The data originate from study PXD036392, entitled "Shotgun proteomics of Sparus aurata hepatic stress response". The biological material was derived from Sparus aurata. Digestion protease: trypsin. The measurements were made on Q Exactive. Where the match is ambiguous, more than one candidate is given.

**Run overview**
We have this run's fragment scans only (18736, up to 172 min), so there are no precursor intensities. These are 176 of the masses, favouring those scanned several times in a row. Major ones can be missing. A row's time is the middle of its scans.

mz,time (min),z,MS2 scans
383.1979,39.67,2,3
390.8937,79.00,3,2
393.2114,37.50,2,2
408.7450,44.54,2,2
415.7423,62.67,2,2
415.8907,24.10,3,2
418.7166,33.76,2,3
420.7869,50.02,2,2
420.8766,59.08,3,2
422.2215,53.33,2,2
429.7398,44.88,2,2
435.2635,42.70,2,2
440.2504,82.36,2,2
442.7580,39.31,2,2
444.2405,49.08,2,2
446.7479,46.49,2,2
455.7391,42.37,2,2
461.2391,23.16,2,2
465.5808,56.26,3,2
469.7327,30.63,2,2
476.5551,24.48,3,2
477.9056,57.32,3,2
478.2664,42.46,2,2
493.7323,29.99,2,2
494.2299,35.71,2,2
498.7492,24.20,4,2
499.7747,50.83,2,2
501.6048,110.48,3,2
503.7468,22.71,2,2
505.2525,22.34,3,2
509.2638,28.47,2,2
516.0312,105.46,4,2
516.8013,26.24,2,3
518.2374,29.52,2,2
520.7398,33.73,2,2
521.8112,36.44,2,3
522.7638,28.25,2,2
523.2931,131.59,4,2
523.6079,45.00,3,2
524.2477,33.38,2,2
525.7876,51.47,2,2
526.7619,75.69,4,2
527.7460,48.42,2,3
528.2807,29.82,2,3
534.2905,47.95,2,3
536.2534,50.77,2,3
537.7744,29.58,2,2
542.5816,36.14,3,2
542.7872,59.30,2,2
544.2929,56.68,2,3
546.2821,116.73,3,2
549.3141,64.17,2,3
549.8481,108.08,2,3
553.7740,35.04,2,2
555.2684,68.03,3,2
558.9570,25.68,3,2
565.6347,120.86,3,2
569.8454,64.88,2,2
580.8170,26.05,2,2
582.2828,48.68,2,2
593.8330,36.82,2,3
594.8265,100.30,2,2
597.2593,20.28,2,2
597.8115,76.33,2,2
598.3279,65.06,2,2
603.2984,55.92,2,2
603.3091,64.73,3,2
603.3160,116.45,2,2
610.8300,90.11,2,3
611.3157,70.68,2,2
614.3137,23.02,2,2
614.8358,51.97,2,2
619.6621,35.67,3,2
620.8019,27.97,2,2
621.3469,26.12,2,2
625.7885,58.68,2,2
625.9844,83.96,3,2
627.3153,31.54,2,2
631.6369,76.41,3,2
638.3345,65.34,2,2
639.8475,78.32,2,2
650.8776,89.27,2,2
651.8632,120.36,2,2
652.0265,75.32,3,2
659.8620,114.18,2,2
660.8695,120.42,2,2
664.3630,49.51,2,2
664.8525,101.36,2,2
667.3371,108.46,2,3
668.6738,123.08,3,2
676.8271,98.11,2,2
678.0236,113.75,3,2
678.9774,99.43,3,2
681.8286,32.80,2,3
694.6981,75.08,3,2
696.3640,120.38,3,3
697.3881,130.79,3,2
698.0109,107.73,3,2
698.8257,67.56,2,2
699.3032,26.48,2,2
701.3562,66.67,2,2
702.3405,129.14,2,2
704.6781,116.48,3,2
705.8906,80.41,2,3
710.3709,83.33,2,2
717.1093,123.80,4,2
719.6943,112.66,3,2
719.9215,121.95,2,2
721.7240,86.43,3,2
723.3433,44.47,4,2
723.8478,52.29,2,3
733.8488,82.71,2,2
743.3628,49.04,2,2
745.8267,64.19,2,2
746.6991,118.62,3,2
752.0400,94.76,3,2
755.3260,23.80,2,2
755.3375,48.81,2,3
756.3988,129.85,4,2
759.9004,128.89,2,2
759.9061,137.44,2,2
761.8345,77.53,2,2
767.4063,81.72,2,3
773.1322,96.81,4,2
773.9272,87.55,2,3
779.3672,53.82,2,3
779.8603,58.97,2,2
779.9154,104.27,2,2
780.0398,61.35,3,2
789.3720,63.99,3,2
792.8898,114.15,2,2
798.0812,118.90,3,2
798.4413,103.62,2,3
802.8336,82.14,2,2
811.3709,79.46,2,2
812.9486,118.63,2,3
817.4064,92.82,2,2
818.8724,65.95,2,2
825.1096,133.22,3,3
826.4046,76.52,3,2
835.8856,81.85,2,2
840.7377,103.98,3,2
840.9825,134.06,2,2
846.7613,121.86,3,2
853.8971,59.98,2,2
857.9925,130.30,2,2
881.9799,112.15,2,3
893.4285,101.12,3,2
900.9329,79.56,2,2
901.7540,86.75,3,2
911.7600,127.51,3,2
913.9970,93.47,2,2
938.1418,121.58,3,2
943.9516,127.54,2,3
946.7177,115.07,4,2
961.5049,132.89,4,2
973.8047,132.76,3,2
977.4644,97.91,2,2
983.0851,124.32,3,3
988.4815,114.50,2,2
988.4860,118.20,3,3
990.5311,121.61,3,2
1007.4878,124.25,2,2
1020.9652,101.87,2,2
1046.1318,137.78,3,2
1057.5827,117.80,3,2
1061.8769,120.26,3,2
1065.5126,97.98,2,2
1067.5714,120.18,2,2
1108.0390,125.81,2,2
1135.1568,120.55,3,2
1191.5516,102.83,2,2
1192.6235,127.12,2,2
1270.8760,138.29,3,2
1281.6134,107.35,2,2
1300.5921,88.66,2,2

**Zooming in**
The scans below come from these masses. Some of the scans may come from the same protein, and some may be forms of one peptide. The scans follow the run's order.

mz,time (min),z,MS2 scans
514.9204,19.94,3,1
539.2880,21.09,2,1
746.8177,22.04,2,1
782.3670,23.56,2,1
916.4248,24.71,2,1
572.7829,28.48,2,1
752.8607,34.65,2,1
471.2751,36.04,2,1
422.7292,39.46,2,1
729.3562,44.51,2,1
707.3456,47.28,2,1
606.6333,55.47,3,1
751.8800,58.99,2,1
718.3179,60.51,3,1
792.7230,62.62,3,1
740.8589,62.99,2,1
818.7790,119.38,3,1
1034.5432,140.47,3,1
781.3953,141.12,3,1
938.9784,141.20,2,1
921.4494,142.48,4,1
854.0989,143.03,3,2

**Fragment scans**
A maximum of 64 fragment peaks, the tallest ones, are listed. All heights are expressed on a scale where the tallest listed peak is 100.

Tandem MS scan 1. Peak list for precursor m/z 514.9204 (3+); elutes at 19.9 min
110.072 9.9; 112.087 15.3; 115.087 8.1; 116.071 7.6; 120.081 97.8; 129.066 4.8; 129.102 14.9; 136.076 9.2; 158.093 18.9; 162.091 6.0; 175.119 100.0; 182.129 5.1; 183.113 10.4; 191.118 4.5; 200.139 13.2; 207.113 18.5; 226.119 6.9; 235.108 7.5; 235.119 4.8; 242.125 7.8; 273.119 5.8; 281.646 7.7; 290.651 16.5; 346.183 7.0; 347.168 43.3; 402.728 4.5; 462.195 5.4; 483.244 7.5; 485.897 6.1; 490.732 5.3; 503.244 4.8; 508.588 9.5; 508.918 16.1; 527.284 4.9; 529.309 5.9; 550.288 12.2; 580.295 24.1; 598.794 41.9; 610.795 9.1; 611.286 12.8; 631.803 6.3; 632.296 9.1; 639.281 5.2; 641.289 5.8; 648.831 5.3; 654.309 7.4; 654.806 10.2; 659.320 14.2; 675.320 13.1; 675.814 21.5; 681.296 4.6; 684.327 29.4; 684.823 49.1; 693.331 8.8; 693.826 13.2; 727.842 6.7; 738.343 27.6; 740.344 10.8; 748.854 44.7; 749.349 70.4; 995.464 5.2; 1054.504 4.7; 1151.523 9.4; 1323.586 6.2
Putative peptide: unidentified

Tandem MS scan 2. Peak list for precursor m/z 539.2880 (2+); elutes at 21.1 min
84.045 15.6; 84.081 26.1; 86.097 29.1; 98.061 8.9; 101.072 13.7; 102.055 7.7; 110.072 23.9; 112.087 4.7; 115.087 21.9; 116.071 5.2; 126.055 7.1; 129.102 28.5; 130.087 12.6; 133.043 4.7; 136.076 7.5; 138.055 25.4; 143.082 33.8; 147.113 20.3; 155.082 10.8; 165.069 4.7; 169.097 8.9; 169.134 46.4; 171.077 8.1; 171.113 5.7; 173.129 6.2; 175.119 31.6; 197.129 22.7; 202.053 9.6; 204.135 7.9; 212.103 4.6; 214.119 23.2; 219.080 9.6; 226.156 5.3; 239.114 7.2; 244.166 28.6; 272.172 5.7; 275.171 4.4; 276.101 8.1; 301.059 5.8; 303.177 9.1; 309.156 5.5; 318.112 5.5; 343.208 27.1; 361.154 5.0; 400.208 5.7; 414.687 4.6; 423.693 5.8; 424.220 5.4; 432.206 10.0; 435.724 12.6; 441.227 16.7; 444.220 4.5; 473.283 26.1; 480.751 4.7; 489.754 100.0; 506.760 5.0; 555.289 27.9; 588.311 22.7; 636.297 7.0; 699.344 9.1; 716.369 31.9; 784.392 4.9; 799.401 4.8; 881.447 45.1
Putative peptide: VPPTQPDAPR (99%)
Fragment matches:
- 84.045: immonium Q-NH3
- 101.072: immonium Q
- 112.087: immonium R-NH3
- 169.134: a(2)
- 175.119: y(1)
- 197.129: b(2)
- 272.172: y(2)
- 343.208: y(3)
- 424.220: PPTQ internal
- 441.227: y(8)^2+
- 480.751: y(9)-H2O^2+
- 489.754: y(9)^2+
- 555.289: y(5)
- 636.297: PPTQPD internal
- 784.392: y(7)
- 881.447: y(8)
Probably mixed in: AAAM[Oxidation]QDGLQR/2 at m/z 538.76, with b(2) 143.082, b(3) 214.119, y(2) 303.177, b(4) 361.154, y(4) 473.283, y(5) 588.311, y(6) 716.369

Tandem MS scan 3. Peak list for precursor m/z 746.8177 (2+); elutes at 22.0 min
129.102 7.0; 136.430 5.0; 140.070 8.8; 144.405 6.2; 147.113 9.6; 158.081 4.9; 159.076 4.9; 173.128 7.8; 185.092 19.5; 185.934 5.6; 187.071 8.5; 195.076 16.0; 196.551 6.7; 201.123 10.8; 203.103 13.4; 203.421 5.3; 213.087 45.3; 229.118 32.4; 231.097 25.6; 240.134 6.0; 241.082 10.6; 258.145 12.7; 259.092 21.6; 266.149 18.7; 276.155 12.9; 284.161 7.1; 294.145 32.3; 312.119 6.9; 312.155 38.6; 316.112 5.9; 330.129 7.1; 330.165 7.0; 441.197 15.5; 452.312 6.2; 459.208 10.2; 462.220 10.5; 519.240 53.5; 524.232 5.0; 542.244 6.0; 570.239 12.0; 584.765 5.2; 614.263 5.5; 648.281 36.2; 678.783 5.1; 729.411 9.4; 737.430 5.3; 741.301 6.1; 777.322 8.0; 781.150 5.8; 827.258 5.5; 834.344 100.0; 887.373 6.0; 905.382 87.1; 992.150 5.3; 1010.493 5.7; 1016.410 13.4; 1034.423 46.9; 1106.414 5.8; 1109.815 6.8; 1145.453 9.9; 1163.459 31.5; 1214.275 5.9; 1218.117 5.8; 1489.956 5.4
Putative peptide: ETVEEAGEEGGEEK (99%)
Fragment matches:
- 129.102: y(1)-H2O
- 147.113: y(1)
- 159.076: GE-CO internal
- 173.128: TV-CO internal
- 187.071: GE internal
- 201.123: TV internal
- 203.103: a(2)
- 213.087: b(2)-H2O
- 229.118: VE internal
- 231.097: b(2)
- 241.082: EE-H2O internal
- 258.145: y(2)-H2O
- 259.092: EE internal
- 276.155: y(2)
- 312.119: EEA-H2O internal
- 312.155: b(3)-H2O
- 316.112: GEE internal
- 330.129: EEA internal
- 330.165: b(3)
- 441.197: b(4)-H2O
- 459.208: b(4)
- 462.220: y(4)
- 519.240: y(5)
- 570.239: b(5)-H2O
- 648.281: y(6)
- 777.322: y(7)
- 834.344: y(8)
- 887.373: y(9)-H2O
- 905.382: y(9)
- 1016.410: y(10)-H2O
- 1034.423: y(10)
- 1145.453: y(11)-H2O
- 1163.459: y(11)

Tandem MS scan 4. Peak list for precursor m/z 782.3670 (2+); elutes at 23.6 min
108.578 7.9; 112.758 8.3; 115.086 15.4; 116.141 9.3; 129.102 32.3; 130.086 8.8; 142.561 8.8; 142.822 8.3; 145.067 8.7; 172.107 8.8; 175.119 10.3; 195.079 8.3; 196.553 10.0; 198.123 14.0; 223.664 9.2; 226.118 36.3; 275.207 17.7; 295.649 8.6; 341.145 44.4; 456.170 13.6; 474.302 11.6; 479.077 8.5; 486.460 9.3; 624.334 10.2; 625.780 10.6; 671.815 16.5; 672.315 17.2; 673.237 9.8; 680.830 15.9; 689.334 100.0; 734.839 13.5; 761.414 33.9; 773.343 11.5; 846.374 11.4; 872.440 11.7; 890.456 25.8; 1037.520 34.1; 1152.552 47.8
Putative peptide: ADPQDFEGTEAQKK (99%)
Fragment matches:
- 129.102: y(1)-H2O
- 130.086: y(1)-NH3
- 198.123: PQ-CO internal
- 226.118: PQ internal
- 275.207: y(2)
- 341.145: DPQ internal
- 456.170: DPQD internal
- 474.302: y(4)
- 689.334: y(12)^2+
- 761.414: y(7)
- 872.440: y(8)-H2O
- 890.456: y(8)
- 1037.520: y(9)
- 1152.552: y(10)

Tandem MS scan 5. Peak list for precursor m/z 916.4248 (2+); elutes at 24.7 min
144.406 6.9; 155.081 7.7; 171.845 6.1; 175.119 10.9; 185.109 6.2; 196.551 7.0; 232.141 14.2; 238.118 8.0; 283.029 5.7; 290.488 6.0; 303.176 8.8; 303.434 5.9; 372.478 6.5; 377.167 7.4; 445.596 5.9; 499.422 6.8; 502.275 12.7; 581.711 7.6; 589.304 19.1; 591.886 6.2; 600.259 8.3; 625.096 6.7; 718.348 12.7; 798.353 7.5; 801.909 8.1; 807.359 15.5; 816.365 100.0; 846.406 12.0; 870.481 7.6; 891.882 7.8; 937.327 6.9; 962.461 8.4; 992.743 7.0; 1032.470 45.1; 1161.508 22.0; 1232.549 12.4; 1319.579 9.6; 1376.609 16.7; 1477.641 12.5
Putative peptide: no confident match

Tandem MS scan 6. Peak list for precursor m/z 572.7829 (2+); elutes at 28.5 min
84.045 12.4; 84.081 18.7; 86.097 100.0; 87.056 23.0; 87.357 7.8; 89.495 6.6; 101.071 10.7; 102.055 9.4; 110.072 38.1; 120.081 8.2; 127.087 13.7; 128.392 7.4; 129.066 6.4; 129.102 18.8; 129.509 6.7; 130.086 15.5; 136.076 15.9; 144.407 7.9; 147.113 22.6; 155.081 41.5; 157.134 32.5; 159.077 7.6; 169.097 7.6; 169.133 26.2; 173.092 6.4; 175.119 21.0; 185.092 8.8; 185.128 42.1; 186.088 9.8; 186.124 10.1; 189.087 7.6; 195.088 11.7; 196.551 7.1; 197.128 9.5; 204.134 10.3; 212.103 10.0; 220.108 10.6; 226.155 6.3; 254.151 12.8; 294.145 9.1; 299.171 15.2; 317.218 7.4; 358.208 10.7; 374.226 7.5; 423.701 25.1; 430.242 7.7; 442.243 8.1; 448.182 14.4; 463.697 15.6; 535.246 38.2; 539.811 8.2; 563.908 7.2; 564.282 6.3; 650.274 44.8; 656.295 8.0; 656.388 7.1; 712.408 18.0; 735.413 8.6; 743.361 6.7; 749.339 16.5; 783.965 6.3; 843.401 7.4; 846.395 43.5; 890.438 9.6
Putative peptide: IANPVDGSTDR (99%)
Fragment matches:
- 86.097: immonium L/I
- 87.056: immonium N
- 157.134: a(2)
- 175.119: y(1)
- 185.128: b(2)
- 299.171: b(3)
- 423.701: y(8)^2+
- 535.246: y(5)
- 650.274: y(6)
- 749.339: y(7)
- 846.395: y(8)

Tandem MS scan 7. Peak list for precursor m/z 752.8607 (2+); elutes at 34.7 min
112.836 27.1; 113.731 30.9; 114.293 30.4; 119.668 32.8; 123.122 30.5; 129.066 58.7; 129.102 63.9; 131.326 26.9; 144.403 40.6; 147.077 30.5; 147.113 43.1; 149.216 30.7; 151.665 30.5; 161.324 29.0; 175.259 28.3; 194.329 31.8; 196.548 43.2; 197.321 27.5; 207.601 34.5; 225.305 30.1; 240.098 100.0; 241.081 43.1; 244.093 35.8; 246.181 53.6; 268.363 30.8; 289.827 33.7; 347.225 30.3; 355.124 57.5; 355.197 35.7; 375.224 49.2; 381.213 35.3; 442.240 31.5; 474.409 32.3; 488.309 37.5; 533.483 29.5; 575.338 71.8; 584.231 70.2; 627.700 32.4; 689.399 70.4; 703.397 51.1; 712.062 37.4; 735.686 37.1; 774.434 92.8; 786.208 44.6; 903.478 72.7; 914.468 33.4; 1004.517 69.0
Putative peptide: EQDQTEAQSLEVK (99%)
Fragment matches:
- 129.102: y(1)-H2O
- 147.113: y(1)
- 240.098: b(2)-H2O
- 241.081: b(2)-NH3
- 244.093: QD internal
- 246.181: y(2)
- 355.124: b(3)-H2O
- 375.224: y(3)
- 488.309: y(4)
- 575.338: y(5)
- 584.231: b(5)-H2O
- 703.397: y(6)
- 774.434: y(7)
- 903.478: y(8)
- 1004.517: y(9)

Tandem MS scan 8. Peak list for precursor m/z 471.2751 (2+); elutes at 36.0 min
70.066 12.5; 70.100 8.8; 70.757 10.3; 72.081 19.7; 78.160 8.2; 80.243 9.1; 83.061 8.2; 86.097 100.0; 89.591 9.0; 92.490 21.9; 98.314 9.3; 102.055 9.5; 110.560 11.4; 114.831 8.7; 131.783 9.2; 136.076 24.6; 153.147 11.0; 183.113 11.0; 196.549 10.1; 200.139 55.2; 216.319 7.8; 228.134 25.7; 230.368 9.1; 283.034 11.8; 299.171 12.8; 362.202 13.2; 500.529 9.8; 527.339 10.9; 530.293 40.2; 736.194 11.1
Putative peptide: NLAIPATNK (99%)
Fragment matches:
- 70.066: immonium P
- 86.097: immonium L/I
- 200.139: a(2)
- 228.134: b(2)
- 299.171: b(3)
- 362.202: y(3)
- 530.293: y(5)

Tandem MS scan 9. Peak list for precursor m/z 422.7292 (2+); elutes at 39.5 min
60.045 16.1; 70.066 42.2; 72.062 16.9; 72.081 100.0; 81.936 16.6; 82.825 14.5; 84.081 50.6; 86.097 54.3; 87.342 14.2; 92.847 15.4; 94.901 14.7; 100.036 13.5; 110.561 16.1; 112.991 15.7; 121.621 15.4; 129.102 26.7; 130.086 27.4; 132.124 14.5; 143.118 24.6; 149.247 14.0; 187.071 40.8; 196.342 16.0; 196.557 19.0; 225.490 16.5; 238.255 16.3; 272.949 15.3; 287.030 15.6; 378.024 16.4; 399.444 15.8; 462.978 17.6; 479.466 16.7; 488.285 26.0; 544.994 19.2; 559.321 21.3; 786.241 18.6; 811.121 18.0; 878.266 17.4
Putative peptide: DAVAALER (60%)
Fragment matches:
- 72.081: immonium V
- 86.097: immonium L/I
- 187.071: b(2)
- 488.285: y(4)
- 559.321: y(5)

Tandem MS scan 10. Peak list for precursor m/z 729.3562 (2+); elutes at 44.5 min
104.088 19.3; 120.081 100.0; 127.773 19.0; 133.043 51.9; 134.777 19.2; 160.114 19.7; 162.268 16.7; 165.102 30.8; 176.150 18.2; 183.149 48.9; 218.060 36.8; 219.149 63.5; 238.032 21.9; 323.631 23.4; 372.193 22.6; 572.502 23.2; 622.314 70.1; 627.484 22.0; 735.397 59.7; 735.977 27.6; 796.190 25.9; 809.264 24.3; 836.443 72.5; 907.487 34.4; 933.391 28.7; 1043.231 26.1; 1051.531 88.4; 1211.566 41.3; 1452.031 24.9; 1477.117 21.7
Putative peptide: VFC[Carbamidomethyl]GSATLGTTSTR (90%)
Fragment matches:
- 120.081: immonium F
- 133.043: immonium C(cam)
- 218.060: C[Carbamidomethyl]G internal
- 219.149: a(2)
- 622.314: y(6)
- 735.397: y(7)
- 836.443: y(8)
- 907.487: y(9)
- 1051.531: y(11)
- 1211.566: y(12)

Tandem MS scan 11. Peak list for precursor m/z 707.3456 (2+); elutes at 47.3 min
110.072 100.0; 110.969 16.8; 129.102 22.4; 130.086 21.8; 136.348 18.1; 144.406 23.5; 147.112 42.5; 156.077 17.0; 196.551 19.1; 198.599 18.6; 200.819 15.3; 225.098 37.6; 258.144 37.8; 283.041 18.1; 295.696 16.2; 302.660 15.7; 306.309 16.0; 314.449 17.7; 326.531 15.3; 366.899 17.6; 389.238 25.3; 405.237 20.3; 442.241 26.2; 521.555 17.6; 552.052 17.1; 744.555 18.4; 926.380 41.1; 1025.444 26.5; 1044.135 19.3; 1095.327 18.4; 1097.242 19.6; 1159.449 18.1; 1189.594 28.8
Putative peptide: HSDTGLEADVLEK (90%)
Fragment matches:
- 110.072: immonium H
- 129.102: y(1)-H2O
- 130.086: y(1)-NH3
- 147.112: y(1)
- 225.098: b(2)
- 258.144: y(2)-H2O
- 389.238: y(3)
- 926.380: b(9)
- 1025.444: b(10)
- 1189.594: y(11)

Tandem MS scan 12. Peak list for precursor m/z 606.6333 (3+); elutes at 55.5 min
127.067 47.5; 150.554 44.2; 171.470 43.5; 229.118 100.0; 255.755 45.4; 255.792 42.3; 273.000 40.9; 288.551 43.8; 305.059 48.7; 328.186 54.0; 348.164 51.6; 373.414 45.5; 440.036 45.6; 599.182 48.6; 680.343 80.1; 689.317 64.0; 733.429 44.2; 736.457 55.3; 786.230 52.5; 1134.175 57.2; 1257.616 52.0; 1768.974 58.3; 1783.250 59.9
Putative peptide: VEVLPPDEQMPSPHSR (90%)
Fragment matches:
- 229.118: b(2)
- 328.186: b(3)
- 680.343: y(6)
- 689.317: y(12)^2+

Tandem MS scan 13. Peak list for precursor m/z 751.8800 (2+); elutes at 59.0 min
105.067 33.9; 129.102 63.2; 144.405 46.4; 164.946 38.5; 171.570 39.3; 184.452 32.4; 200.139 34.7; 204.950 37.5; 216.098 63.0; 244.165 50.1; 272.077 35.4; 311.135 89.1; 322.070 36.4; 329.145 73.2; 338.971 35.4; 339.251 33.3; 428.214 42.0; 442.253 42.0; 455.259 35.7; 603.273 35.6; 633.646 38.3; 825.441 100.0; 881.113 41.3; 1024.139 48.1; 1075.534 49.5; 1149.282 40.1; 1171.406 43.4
Putative peptide: [Acetyl]-ASQVYSPTTAPNPK (90%)
Fragment matches:
- 129.102: y(1)-H2O
- 244.165: y(2)
- 311.135: b(3)-H2O
- 329.145: b(3)
- 428.214: b(4)
- 455.259: y(4)
- 825.441: y(8)
- 1075.534: y(10)

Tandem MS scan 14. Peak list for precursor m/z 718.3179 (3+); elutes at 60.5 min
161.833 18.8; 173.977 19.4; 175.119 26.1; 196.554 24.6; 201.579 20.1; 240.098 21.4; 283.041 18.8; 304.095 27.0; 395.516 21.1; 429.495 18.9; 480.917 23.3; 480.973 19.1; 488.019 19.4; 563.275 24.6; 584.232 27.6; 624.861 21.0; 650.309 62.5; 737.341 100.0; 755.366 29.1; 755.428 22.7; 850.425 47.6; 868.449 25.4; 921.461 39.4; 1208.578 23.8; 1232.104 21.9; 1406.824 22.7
Putative peptide: ESQQEQAGAGMDALSSAETSR (90%)
Fragment matches:
- 175.119: y(1)
- 304.095: GMD internal
- 563.275: y(5)
- 584.232: b(5)-H2O
- 650.309: y(6)
- 737.341: y(7)
- 850.425: y(8)
- 921.461: y(9)

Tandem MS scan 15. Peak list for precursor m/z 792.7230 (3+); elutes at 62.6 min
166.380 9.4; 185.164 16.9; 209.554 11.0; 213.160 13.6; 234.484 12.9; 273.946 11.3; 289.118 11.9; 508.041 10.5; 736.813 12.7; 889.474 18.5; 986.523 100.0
Putative peptide: VITETDNSDSSQLPSSNLNQVK (60%)
Fragment matches:
- 185.164: a(2)
- 213.160: b(2)
- 889.474: y(8)
- 986.523: y(9)

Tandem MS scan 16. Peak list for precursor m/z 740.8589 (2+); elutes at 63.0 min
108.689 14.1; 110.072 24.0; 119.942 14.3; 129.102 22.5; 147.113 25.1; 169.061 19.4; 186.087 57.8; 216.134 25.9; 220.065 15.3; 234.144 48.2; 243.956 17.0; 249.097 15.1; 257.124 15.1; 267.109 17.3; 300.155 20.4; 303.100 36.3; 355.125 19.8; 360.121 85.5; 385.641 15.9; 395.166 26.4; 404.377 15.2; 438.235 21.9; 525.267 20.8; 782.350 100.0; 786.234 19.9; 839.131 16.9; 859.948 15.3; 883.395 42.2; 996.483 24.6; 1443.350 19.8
Putative peptide: GQADLLTPC[Carbamidomethyl]YSGAK (99%)
Fragment matches:
- 129.102: y(1)-H2O
- 147.113: y(1)
- 169.061: b(2)-NH3
- 186.087: b(2)
- 257.124: b(3)
- 300.155: ADL internal
- 355.125: b(4)-NH3
- 525.267: y(5)
- 782.350: y(7)
- 883.395: y(8)
- 996.483: y(9)

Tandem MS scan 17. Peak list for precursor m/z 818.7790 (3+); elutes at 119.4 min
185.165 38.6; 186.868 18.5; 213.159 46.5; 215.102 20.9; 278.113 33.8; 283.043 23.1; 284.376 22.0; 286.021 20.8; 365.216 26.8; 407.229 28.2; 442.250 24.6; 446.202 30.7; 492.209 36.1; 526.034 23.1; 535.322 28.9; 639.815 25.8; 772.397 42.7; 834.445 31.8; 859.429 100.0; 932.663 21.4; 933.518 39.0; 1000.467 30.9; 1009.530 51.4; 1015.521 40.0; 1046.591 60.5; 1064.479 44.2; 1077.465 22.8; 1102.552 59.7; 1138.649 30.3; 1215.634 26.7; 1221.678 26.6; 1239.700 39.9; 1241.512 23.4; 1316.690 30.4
Putative peptide: VLLDRPETTITLSGVSPDQWVK (90%)
Fragment matches:
- 185.165: a(2)
- 213.159: b(2)
- 772.397: y(6)
- 859.429: y(7)
- 1015.521: y(9)
- 1102.552: y(10)
- 1138.649: b(10)
- 1215.634: y(11)
- 1221.678: b(11)-H2O
- 1239.700: b(11)
- 1316.690: y(12)

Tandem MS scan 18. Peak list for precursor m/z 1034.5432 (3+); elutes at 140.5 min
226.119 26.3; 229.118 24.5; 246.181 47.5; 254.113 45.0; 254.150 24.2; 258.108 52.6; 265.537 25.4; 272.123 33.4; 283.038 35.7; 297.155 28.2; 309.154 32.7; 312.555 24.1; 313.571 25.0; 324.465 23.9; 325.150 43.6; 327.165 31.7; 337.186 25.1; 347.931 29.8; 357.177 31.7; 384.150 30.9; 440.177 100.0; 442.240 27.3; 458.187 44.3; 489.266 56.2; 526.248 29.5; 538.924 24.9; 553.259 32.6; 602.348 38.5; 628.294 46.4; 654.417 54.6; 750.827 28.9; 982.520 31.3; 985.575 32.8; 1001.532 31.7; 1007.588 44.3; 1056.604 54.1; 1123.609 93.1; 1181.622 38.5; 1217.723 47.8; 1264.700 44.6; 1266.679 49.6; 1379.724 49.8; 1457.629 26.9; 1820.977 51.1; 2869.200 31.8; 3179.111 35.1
Putative peptide: EAAADLGLDPGTAVGASLIDAHAGGLGVIGADVK (90%)
Fragment matches:
- 229.118: DL internal
- 246.181: y(2)
- 254.113: b(3)-H2O
- 258.108: AAD internal
- 272.123: b(3)
- 325.150: b(4)-H2O
- 327.165: PGTA internal
- 357.177: ADLG internal
- 440.177: b(5)-H2O
- 458.187: b(5)
- 489.266: y(5)
- 553.259: b(6)-H2O
- 602.348: y(6)
- 628.294: b(7)
- 985.575: y(11)
- 1056.604: y(12)
- 1123.609: y(25)^2+
- 1264.700: y(14)
- 1379.724: y(15)
- 1820.977: y(20)

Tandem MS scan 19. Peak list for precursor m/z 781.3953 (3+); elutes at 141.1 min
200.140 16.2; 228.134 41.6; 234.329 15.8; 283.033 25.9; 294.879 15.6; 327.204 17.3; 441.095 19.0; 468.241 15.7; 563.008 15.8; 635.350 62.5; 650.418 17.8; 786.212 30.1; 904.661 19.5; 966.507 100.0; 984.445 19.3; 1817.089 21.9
Putative peptide: INVFHWHIVDDPSFPYLSR (60%)
Fragment matches:
- 200.140: a(2)
- 228.134: b(2)
- 327.204: b(3)
- 635.350: y(5)
- 966.507: y(8)

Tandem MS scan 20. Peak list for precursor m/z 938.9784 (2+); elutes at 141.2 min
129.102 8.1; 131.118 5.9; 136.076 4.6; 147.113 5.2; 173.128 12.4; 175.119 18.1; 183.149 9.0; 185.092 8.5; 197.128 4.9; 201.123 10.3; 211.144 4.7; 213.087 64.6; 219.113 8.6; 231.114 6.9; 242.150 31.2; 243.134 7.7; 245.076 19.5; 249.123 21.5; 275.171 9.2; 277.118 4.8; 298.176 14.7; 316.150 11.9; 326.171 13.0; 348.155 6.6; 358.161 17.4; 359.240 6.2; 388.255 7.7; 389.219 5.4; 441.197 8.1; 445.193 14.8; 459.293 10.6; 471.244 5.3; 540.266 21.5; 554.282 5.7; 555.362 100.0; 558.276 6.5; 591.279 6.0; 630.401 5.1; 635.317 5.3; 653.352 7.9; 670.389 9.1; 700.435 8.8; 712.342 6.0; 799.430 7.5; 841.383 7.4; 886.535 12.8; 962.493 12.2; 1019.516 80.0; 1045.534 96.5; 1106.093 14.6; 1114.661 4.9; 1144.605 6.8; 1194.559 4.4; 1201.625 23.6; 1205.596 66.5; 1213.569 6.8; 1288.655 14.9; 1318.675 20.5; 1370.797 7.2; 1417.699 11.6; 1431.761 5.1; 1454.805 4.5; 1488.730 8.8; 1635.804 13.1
Putative peptide: LQFAESGVPEALSEMIR (99%)
Fragment matches:
- 175.119: y(1)
- 242.150: b(2)
- 326.171: VPE internal
- 348.155: FAE internal
- 389.219: b(3)
- 635.317: y(5)
- 1045.534: y(9)
- 1144.605: y(10)
- 1201.625: y(11)
- 1288.655: y(12)
- 1417.699: y(13)
- 1488.730: y(14)
- 1635.804: y(15)
Probably mixed in: TVDELLWGYEDPVLAR/2 at m/z 938.48, with b(2) 201.123, b(3) 316.150, y(3) 359.240, b(4) 445.193, y(5) 555.362, b(5) 558.276, y(6) 670.389, y(7) 799.430, y(8) 962.493, y(9) 1019.516, y(10) 1205.596, y(11) 1318.675, y(12) 1431.761

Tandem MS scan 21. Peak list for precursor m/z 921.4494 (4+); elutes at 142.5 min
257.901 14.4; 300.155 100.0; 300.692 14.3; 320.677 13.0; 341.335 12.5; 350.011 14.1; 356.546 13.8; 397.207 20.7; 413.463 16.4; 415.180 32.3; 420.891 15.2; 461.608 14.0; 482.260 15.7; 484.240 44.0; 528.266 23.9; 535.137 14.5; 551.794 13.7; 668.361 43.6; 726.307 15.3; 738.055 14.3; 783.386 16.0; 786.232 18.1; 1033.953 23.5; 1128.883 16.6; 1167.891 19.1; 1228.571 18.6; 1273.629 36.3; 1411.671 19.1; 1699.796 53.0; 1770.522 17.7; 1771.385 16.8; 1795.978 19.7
Putative peptide: ALDLDALDSSHPIEVNVGHPSEVDEIFDAISYSK (60%)
Fragment matches:
- 300.155: b(3)
- 397.207: y(3)
- 415.180: DLDA internal
- 484.240: y(4)
- 528.266: b(5)
- 668.361: y(6)
- 783.386: y(7)
- 1699.796: y(15)

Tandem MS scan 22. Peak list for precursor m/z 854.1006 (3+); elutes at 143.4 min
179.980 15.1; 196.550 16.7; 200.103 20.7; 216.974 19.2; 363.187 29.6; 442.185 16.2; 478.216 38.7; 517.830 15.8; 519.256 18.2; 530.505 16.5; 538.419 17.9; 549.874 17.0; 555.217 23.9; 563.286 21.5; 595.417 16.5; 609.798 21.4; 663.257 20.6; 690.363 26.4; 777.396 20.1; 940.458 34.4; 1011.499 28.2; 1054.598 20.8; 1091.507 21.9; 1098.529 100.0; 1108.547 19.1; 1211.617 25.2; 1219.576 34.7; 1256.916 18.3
Putative peptide: QNTNDIHTLAQLISAYSLVDTDK (90%)
Fragment matches:
- 200.103: AQ internal
- 363.187: y(3)
- 478.216: y(4)
- 519.256: b(9)^2+
- 555.217: b(5)-H2O
- 609.798: b(11)-H2O^2+
- 690.363: y(6)
- 777.396: y(7)
- 940.458: y(8)
- 1011.499: y(9)
- 1091.507: b(10)-NH3
- 1098.529: y(10)
- 1108.547: b(10)
- 1211.617: y(11)
- 1219.576: b(11)-NH3

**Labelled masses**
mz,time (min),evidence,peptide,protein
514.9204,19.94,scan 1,unlabelled,-
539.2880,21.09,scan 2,VPPTQPDAPR,gspt1l
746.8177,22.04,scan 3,ETVEEAGEEGGEEK,CAVIN1
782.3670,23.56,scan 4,ADPQDFEGTEAQKK,HEXB
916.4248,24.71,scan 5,unlabelled,-
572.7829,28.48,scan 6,IANPVDGSTDR,PCBP2
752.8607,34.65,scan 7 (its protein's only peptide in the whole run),EQDQTEAQSLEVK,DCTN3 (rests on one peptide)
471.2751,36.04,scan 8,NLAIPATNK,si:dkey-191g9.5
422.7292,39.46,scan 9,DAVAALER (uncertain),"TWF1, if the peptide is right"
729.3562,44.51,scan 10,VFC[Carbamidomethyl]GSATLGTTSTR,perf1
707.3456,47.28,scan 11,HSDTGLEADVLEK,Interferon-induced protein with tetratricopeptide repeats 1-like (A0A671URK2)
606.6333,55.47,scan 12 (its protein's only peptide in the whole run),VEVLPPDEQMPSPHSR,GOLD domain-containing protein (A0A671TRA8) (rests on one peptide)
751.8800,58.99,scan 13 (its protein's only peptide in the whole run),[Acetyl]-ASQVYSPTTAPNPK,CKLF-like MARVEL transmembrane domain containing 6 (A0A671YQ77) (rests on one peptide)
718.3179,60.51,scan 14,ESQQEQAGAGMDALSSAETSR,urad
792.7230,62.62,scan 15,VITETDNSDSSQLPSSNLNQVK (uncertain),"PRKCA, if the peptide is right"
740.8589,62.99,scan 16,GQADLLTPC[Carbamidomethyl]YSGAK,HEXB
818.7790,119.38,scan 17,VLLDRPETTITLSGVSPDQWVK,NPEPPS
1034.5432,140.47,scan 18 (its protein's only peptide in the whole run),EAAADLGLDPGTAVGASLIDAHAGGLGVIGADVK,FGGY (rests on one peptide)
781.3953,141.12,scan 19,INVFHWHIVDDPSFPYLSR (uncertain),"HEXB, if the peptide is right"
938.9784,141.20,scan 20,LQFAESGVPEALSEMIR,si:dkey-191g9.5
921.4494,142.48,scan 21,ALDLDALDSSHPIEVNVGHPSEVDEIFDAISYSK (uncertain),"NPEPPS, if the peptide is right"
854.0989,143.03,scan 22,QNTNDIHTLAQLISAYSLVDTDK,SRP72

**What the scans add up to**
- Scans 4 and 16: 2 peptides of Beta-hexosaminidase (HEXB, A0A671W3X0). These scans cover residues 297-310 and 464-477 of its 556 residues. Scan 19 may belong here too.
- Scans 8 and 20: 2 peptides of Si:dkey-191g9.5 (si:dkey-191g9.5, A0A671WKZ3). These scans cover residues 212-228 and 340-348 of its 560 residues.